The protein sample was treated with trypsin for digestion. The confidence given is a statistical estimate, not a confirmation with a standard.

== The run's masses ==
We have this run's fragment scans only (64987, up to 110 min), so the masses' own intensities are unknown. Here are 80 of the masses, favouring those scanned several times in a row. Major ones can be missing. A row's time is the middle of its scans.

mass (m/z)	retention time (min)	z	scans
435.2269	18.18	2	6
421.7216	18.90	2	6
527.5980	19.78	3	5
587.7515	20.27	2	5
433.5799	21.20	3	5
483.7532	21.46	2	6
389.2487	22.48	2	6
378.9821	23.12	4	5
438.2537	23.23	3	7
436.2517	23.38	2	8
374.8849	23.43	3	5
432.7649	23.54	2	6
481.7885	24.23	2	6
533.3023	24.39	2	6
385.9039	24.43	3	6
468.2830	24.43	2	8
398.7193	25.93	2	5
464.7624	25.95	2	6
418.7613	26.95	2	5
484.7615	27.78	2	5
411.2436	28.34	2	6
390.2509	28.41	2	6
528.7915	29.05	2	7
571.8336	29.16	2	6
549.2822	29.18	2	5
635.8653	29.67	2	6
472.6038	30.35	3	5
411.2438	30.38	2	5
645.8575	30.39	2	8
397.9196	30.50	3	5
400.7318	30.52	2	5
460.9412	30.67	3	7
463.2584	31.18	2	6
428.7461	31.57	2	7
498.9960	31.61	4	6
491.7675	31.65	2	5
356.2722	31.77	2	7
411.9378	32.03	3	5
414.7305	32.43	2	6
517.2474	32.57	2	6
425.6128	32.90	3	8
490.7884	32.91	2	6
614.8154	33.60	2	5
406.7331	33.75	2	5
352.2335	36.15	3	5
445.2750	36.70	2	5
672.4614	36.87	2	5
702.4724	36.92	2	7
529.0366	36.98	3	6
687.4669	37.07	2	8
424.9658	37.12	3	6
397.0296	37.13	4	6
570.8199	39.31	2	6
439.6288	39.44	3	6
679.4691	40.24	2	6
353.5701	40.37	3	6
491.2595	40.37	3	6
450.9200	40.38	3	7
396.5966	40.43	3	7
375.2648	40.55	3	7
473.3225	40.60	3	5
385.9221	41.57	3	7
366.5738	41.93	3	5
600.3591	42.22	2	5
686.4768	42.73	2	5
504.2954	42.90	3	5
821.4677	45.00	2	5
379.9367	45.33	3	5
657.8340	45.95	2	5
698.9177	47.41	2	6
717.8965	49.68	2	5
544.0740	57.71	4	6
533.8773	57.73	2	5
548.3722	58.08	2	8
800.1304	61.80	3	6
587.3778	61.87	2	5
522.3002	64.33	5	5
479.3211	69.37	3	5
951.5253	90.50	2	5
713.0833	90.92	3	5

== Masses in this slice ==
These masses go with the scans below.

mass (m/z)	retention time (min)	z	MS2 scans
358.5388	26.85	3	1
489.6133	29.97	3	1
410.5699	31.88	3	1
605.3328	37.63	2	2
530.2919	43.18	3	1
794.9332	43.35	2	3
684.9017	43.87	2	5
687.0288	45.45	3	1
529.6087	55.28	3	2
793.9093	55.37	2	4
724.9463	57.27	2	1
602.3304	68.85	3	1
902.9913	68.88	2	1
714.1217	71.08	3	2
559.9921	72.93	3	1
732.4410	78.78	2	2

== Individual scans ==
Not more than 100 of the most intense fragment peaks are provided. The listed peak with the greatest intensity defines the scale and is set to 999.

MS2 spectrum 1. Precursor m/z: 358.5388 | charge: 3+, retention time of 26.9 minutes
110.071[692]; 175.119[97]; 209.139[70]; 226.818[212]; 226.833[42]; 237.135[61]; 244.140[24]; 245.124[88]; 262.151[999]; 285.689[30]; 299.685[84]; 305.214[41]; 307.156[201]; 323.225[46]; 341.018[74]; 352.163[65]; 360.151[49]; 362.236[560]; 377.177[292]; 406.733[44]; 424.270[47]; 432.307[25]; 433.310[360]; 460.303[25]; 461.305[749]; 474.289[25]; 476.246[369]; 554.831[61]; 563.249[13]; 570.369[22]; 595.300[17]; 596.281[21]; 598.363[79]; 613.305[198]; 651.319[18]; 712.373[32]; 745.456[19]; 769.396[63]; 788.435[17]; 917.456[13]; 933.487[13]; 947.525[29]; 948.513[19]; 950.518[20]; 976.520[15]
Ion assignments: y1 175.12, y2 262.15, y3 377.18, y4 476.25, y5 613.31, y5^2 307.16, y6 712.37, b1 362.24, b2 461.31, b3 598.36, b3^2 299.69, b5^2 406.73, y2-H2O 244.14, y2-NH3 245.12, y3-NH3 360.15, y5-H2O 595.30, y5-NH3 596.28, a2 433.31, a3 570.37, internal VH-CO 209.14, internal VH 237.14, internal HVD 352.16, immonium H 110.07, cleaved tag 305.21
Call: [TMTpro]-GVHVDSR (secure)

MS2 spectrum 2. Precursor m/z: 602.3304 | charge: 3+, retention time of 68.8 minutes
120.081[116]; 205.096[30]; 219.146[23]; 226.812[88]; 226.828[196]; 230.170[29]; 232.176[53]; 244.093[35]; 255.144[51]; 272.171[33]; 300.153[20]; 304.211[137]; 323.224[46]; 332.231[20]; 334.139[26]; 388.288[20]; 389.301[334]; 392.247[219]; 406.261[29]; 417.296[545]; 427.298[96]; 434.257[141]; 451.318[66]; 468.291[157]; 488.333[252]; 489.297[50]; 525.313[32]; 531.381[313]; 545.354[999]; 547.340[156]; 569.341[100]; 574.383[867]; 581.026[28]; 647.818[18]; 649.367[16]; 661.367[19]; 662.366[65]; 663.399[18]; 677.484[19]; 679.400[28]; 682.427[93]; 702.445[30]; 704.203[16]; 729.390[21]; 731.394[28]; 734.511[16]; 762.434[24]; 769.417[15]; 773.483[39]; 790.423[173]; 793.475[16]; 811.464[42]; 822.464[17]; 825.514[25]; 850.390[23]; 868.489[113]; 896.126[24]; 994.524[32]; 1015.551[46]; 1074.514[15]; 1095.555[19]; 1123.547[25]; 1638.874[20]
Ion assignments: y2 272.17, y4 468.29, y5 569.34, y6 682.43, y7 811.46, y8 868.49, y9 1015.55, b1 434.26, b2 547.34, b3 662.37, b4 790.42, b6 994.52, b7 1123.55, y2-NH3 255.14, a1 406.26, a4 762.43, a7 1095.56, internal GEI 300.15, internal FGE 334.14, immonium F 120.08
Call: [TMTpro]-EIN[Deamidated]QFGEITPVPR (secure)

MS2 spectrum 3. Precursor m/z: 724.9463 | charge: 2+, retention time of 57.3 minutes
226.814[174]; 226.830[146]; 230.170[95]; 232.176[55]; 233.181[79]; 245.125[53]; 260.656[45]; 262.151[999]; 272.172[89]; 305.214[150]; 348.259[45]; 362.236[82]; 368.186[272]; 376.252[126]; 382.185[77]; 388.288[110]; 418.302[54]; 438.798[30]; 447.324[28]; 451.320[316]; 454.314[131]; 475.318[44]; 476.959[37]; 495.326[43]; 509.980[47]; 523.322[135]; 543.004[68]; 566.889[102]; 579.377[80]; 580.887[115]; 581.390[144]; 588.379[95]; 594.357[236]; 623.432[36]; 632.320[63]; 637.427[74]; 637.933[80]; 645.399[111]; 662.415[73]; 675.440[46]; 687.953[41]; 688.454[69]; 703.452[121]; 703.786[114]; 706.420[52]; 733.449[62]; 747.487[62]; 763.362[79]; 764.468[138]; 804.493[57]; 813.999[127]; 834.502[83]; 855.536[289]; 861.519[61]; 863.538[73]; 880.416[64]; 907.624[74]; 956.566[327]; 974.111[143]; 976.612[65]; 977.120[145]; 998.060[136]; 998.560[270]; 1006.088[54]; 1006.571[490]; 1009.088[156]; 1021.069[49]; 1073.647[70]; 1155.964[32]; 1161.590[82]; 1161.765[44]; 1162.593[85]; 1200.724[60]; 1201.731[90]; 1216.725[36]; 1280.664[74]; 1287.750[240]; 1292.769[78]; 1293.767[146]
Ion assignments: y1 451.32, y2 588.38, y3 645.40, y5 855.54, y7 1073.65, b1 376.25, b2 523.32, b3 594.36, b5 804.49, b6 861.52, a1 348.26, a2 495.33, cleaved tag 305.21
Call: [TMTpro]-AFAPLGHK[TMTpro] (secure)

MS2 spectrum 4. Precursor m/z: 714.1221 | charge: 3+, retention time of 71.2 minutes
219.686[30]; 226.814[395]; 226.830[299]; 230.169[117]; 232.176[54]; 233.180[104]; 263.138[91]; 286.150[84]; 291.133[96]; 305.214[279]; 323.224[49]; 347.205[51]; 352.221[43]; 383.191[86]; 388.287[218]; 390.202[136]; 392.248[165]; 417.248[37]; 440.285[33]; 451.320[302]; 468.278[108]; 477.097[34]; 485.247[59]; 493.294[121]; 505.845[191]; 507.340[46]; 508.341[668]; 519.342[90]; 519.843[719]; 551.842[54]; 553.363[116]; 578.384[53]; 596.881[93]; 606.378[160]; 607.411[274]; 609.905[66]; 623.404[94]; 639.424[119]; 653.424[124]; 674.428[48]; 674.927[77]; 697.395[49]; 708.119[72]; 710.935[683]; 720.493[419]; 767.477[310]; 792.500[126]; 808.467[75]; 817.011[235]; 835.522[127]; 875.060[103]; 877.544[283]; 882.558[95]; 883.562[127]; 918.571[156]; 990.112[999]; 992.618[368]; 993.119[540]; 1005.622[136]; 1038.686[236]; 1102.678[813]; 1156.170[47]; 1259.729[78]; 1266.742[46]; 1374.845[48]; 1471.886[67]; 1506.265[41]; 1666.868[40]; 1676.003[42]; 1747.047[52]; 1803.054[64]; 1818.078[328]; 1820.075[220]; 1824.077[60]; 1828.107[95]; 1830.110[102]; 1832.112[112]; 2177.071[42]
Ion assignments: y1 451.32, y2 508.34, y3 607.41, y4 720.49, y5 835.52, y7 1005.62, y8 1102.68, y8^2 551.84, y11^2 875.06, b1 392.25, b2 493.29, b3 606.38, b4 1038.69, b4^2 519.84, b6^2 596.88, b7^2 653.42, b8^2 710.94, b9^2 767.48, b10^2 817.01, a3 578.38, parent-H2O^3 708.12, internal PGLD 383.19, cleaved tag 305.21
Call: [TMTpro]-STLK[TMTpro]PGLDLVGK[TMTpro] (secure)

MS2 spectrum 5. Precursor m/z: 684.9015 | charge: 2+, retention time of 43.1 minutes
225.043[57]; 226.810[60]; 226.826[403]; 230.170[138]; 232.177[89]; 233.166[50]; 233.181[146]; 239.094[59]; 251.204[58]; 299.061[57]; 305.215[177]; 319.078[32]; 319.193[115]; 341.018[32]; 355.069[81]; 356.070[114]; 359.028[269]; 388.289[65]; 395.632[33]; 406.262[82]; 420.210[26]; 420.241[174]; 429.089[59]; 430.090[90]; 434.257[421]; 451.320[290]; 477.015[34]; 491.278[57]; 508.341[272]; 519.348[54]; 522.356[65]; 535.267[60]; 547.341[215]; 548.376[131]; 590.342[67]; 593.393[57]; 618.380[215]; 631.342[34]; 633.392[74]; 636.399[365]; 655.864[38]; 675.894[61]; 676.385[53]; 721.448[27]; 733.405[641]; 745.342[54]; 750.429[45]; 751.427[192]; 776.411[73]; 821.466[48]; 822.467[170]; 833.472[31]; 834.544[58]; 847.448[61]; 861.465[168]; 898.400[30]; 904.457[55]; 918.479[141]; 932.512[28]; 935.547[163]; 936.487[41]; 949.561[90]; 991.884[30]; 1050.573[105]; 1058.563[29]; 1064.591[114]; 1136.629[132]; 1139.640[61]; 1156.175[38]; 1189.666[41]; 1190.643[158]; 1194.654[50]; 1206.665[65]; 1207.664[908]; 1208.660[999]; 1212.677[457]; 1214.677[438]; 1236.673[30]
Ion assignments: y1 451.32, y2 508.34, y3 636.40, y4 751.43, y5 822.47, y6 935.55, b1 434.26, b2 547.34, b3 618.38, b4 733.41, b5 861.47, b6 918.48, a1 406.26, a2 519.35, a5 833.47, parent-H2O^2 675.89, parent-NH3^2 676.39, cleaved tag 305.22
Call: [TMTpro]-ELADQGK[TMTpro] (secure)

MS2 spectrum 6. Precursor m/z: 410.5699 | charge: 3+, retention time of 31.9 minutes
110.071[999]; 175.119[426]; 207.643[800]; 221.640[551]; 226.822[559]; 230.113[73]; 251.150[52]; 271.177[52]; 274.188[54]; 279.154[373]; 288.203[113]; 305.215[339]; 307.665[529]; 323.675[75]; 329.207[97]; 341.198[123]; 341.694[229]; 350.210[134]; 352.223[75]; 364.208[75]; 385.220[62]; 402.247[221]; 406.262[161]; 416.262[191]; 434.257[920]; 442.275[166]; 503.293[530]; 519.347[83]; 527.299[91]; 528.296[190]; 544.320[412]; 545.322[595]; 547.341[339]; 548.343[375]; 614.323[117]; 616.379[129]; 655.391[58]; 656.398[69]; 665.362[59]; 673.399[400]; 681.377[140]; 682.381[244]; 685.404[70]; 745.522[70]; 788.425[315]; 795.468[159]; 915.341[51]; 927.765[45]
Ion assignments: y1 175.12, y2 274.19, y3 402.25, y4 503.29, y5 616.38, y6 673.40, y7 788.43, b1 442.28, b1^2 221.64, b2^2 279.15, b3 614.32, b3^2 307.67, b4^2 364.21, b7^2 528.30, y3-NH3 385.22, y6-H2O 655.39, internal TQ 230.11, immonium H 110.07, cleaved tag 305.22
Call: [TMTpro]-HN[Deamidated]GLTQVR (secure)

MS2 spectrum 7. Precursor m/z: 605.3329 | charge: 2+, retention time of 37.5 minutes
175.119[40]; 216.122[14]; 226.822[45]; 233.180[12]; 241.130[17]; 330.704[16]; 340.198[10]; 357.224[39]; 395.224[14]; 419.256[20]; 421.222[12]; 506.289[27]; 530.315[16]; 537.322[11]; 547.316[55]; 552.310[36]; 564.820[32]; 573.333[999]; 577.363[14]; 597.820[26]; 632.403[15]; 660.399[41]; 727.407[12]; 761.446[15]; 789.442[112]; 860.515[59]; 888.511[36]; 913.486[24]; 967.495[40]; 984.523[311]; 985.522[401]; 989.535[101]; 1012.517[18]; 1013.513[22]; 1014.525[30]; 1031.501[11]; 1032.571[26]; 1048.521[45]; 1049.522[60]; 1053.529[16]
Ion assignments: y1 175.12, y3 421.22, b1 419.26, b2 547.32, b3 660.40, b4 789.44, b5 888.51, y3-CH4SO 357.22, y6-CH4SO 727.41, a3 632.40, a4 761.45, a5 860.52, parent-CH4SO^2 573.33
Call: [TMTpro]-NQLEVM[Oxidation]R (probable)

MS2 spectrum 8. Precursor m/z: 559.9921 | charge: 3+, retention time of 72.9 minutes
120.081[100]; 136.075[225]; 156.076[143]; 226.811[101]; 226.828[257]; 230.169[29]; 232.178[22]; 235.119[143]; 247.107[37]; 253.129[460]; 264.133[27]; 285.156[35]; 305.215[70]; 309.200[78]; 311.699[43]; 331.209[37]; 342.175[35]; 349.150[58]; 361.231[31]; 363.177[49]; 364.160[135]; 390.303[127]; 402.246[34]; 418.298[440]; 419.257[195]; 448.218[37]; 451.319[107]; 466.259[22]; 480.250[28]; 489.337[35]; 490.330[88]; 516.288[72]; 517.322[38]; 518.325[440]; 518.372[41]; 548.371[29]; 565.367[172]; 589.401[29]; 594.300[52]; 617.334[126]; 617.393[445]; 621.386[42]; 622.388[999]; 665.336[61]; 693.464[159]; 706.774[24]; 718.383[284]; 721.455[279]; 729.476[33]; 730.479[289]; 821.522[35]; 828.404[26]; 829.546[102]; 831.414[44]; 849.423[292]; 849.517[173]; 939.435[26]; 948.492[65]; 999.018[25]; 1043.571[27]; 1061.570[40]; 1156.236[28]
Ion assignments: y3 331.21, y4 402.25, y5 516.29, y6 617.33, y7 718.38, y8 849.42, y9 948.49, y10 1061.57, b1 419.26, b2 518.33, b3 617.39, b4 730.48, b5 829.55, y8-H2O 831.41, y10-H2O 1043.57, a2 490.33, a3 589.40, internal NAGV 342.18, cleaved tag 305.22
Call: [TMTpro]-NVVLVMTTNAGVR (secure)

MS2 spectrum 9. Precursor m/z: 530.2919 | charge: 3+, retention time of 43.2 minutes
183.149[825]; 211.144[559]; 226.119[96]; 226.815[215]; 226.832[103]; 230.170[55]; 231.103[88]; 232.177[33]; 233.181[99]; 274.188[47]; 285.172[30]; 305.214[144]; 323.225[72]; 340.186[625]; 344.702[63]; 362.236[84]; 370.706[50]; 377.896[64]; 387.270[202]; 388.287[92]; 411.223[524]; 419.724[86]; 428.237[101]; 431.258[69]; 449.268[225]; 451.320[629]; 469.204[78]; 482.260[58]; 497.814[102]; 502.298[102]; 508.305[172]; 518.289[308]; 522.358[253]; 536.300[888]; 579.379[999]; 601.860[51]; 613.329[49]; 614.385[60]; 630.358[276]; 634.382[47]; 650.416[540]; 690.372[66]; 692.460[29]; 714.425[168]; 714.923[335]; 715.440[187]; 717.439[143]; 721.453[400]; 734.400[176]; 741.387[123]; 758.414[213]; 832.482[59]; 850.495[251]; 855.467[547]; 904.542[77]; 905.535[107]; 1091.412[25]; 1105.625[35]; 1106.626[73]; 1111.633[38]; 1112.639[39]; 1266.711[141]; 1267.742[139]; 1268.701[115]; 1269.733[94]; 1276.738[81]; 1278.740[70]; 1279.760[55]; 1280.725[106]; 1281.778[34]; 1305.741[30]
Ion assignments: y2 274.19, y3 387.27, y4 502.30, y5 630.36, y6 758.41, y7 855.47, y7^2 428.24, b1 362.24, b2 449.27, b3 536.30, b5 734.40, y5-NH3 613.33, y6-NH3 741.39, y6-H2O^2 370.71, y7-NH3^2 419.72, b2-H2O 431.26, b3-H2O 518.29, a3 508.31, internal PQQD 469.20, cleaved tag 305.21
Call: [TMTpro]-GSSPTPQQDLVR (secure)

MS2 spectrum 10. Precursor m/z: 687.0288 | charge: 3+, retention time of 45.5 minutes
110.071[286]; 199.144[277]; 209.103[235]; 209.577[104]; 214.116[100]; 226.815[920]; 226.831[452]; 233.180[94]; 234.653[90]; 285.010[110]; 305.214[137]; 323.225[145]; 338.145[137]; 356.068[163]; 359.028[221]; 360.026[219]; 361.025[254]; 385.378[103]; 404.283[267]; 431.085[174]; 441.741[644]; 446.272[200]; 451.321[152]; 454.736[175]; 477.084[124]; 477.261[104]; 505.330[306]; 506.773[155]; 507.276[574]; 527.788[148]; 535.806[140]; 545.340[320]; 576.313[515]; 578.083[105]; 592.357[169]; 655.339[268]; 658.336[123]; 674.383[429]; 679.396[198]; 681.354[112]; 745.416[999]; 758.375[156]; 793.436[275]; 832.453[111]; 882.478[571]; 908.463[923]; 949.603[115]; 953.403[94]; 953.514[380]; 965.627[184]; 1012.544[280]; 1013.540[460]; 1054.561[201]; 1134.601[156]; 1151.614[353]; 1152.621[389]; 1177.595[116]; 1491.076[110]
Ion assignments: y4 446.27, y5 545.34, y6 674.38, y7 745.42, y8 882.48, y8^2 441.74, y9 953.51, y9^2 477.26, y10 1054.56, y10^2 527.79, y11 1151.61, y11^2 576.31, b1 404.28, b2 505.33, b3 592.36, b4 679.40, b5 793.44, b6 908.46, b9 1177.60, parent-NH3^3 681.35, internal AH 209.10, internal HAE 338.15, immonium H 110.07, cleaved tag 305.21, y11 M+1 1152.62
Call: [TMTpro]-VTSSNDPTAHAEVSAIR (secure)

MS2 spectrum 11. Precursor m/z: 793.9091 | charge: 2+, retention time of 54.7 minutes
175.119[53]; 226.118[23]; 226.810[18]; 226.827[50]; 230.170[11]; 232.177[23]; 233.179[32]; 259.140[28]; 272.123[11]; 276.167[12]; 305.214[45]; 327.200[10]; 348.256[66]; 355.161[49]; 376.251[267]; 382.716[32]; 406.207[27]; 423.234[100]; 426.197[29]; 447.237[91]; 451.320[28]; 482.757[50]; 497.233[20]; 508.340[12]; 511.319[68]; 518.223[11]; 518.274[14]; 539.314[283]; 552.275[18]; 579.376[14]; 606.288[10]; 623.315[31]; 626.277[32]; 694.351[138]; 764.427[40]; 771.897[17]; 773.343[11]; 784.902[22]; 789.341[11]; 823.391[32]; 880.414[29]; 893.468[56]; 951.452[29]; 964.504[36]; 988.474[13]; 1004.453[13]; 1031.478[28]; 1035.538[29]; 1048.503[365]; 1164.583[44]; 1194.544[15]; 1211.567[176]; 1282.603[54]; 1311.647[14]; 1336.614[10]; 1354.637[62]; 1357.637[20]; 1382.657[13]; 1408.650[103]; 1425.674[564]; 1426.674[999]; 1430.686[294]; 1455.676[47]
Ion assignments: y1 175.12, y2 276.17, y3 423.23, y4 552.28, y5 623.32, y6 694.35, y7 823.39, y8 951.45, y9 1048.50, y10 1211.57, y10^2 606.29, b1 376.25, b2 539.31, b4 764.43, b5 893.47, b6 964.50, b7 1035.54, b8 1164.58, b9 1311.65, y2-NH3 259.14, y3-NH3 406.21, y9-NH3 1031.48, y10-NH3 1194.54, a1 348.26, a2 511.32, parent-H2O^2 784.90, internal PQ 226.12, internal EAA 272.12, internal PQE 355.16, internal PQEA 426.20, internal PQEAA 497.23, internal YPQE 518.22, internal PQEAAE 626.28, cleaved tag 305.21
Call: [TMTpro]-AYPQEAAEFTR (secure)

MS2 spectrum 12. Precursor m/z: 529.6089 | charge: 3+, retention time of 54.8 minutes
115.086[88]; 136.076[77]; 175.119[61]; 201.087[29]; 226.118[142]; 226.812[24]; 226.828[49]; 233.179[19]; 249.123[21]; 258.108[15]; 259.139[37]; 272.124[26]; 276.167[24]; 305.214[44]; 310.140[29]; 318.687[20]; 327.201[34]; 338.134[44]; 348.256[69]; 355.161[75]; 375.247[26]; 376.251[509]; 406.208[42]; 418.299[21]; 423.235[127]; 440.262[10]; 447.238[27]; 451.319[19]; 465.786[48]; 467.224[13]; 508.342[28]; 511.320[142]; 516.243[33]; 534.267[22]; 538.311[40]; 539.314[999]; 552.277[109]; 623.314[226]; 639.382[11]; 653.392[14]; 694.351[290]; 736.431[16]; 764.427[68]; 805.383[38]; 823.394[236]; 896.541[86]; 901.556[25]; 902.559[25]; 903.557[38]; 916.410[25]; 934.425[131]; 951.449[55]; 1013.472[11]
The same neutral mass as scan 11, at another charge and at about the same time. The peaks in common include scan 11's y1, y2, y3, y4, y5, y6, y7 and y8.
Ion assignments: y1 175.12, y2 276.17, y3 423.24, y4 552.28, y5 623.31, y6 694.35, y7 823.39, y8 951.45, b1 376.25, b2 539.31, b4 764.43, y2-NH3 259.14, y3-NH3 406.21, y4-H2O 534.27, y7-H2O 805.38, y8-NH3 934.43, y8-H2O^2 467.22, y9-NH3^2 516.24, a1 348.26, a2 511.32, a4 736.43, internal EA 201.09, internal PQ 226.12, internal FT 249.12, internal QE 258.11, internal EAA 272.12, internal PQE 355.16, immonium Y 136.08, cleaved tag 305.21
Call: [TMTpro]-AYPQEAAEFTR (secure)

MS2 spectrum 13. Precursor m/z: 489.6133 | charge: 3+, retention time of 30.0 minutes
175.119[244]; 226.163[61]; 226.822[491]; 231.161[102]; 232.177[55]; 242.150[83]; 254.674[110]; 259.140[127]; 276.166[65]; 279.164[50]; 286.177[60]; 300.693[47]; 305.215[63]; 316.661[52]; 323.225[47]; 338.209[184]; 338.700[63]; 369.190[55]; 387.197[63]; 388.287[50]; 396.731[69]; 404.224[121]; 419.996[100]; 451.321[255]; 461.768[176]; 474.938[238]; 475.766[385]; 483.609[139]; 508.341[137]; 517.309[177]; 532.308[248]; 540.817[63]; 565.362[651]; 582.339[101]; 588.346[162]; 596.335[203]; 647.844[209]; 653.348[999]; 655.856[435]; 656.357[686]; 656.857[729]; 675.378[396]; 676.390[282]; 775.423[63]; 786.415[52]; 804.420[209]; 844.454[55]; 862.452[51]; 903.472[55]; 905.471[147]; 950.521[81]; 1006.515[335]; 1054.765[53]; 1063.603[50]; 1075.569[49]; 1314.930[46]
Ion assignments: y1 175.12, y2 276.17, y3 404.22, y4 517.31, y5 588.35, y6 675.38, y7 804.42, y8 905.47, y9 1006.52, b1^2 231.16, b4^2 396.73, b6 950.52, b6^2 475.77, b7 1063.60, b7^2 532.31, b8^2 596.34, y2-NH3 259.14, y3-NH3 387.20, y7-H2O 786.42, b4-NH3 775.42, b5-NH3 862.45, parent-H2O^3 483.61, cleaved tag 305.22
Call: [TMTpro]-RTTESALQTR (secure)

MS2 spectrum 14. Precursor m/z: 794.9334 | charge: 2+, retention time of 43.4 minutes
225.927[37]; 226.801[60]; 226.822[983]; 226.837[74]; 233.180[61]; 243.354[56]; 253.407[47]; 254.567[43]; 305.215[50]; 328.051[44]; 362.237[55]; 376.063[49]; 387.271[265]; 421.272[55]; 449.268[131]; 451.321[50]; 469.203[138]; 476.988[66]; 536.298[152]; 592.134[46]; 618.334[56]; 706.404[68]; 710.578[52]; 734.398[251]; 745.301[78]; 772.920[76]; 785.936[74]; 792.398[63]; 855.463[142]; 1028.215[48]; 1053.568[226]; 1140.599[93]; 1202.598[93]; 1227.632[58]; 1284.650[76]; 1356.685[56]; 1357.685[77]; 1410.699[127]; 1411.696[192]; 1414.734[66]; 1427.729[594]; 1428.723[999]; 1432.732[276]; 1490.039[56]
Same neutral mass as scan 9, at another charge and at about the same time. Recurring here: that scan's b1, b2, b3, b5, y3 and y7.
Ion assignments: y3 387.27, y7 855.46, y9 1053.57, y10 1140.60, y11 1227.63, b1 362.24, b2 449.27, b3 536.30, b5 734.40, b9 1202.60, a2 421.27, a5 706.40, parent-H2O^2 785.94, internal PQQD 469.20, cleaved tag 305.22
Call: [TMTpro]-GSSPTPQQDLVR (secure)

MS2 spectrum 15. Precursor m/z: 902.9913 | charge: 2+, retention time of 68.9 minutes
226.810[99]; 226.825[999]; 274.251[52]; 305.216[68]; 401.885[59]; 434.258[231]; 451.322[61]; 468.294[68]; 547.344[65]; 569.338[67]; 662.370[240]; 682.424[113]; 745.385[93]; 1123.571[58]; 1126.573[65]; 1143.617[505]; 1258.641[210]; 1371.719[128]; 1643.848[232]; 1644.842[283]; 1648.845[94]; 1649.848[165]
Same neutral mass as scan 2, in a different charge state and at about the same time. Shared peaks include that scan's b1, b2, b3, b7, y4, y5 and y6.
Ion assignments: y4 468.29, y5 569.34, y6 682.42, y10 1143.62, y11 1258.64, y12 1371.72, b1 434.26, b2 547.34, b3 662.37, b7 1123.57, y10-NH3 1126.57, cleaved tag 305.22
Call: [TMTpro]-EIN[Deamidated]QFGEITPVPR (secure)

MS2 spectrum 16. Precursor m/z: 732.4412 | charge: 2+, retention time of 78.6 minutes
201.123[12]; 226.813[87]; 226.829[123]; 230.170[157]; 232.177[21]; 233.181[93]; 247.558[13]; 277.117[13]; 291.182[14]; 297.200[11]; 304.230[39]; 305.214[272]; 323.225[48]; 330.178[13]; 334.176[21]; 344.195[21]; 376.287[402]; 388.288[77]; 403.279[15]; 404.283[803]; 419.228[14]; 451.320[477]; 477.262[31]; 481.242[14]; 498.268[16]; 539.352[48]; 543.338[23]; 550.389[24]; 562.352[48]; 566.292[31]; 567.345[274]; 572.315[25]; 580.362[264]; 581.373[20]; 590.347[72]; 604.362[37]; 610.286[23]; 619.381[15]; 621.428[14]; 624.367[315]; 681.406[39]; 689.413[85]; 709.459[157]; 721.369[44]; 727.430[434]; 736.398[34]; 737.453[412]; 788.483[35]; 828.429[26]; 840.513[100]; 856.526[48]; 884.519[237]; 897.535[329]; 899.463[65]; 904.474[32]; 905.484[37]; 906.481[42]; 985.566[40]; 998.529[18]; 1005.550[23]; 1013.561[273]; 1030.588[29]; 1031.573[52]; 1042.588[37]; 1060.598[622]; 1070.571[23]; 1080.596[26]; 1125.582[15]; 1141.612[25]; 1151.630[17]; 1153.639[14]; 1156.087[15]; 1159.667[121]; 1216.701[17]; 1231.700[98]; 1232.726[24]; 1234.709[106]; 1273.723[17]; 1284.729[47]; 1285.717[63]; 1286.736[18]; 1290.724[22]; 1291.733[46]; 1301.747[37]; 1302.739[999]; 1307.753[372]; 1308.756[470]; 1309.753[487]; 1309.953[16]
Ion assignments: y1 451.32, y2 580.36, y3 727.43, y4 840.51, y5 897.54, y6 1060.60, b1 404.28, b2 567.35, b3 624.37, b4 737.45, b5 884.52, b6 1013.56, y2-H2O 562.35, y6-H2O 1042.59, a1 376.29, a2 539.35, a4 709.46, a5 856.53, a6 985.57, internal FE 277.12, internal YGL 334.18, internal YGLF 481.24, cleaved tag 305.21
Call: [TMTpro]-VYGLFEK[TMTpro] (secure)

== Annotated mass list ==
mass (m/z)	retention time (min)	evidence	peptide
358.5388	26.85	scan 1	[TMTpro]-GVHVDSR
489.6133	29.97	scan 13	[TMTpro]-RTTESALQTR
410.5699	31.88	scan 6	[TMTpro]-HN[Deamidated]GLTQVR
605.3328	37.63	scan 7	[TMTpro]-NQLEVM[Oxidation]R
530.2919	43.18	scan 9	[TMTpro]-GSSPTPQQDLVR
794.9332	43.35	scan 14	[TMTpro]-GSSPTPQQDLVR
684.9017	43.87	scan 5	[TMTpro]-ELADQGK[TMTpro]
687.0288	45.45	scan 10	[TMTpro]-VTSSNDPTAHAEVSAIR
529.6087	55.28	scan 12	[TMTpro]-AYPQEAAEFTR
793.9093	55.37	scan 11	[TMTpro]-AYPQEAAEFTR
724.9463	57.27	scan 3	[TMTpro]-AFAPLGHK[TMTpro]
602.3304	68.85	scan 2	[TMTpro]-EIN[Deamidated]QFGEITPVPR
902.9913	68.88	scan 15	[TMTpro]-EIN[Deamidated]QFGEITPVPR
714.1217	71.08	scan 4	[TMTpro]-STLK[TMTpro]PGLDLVGK[TMTpro]
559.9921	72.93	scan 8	[TMTpro]-NVVLVMTTNAGVR
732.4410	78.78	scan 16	[TMTpro]-VYGLFEK[TMTpro]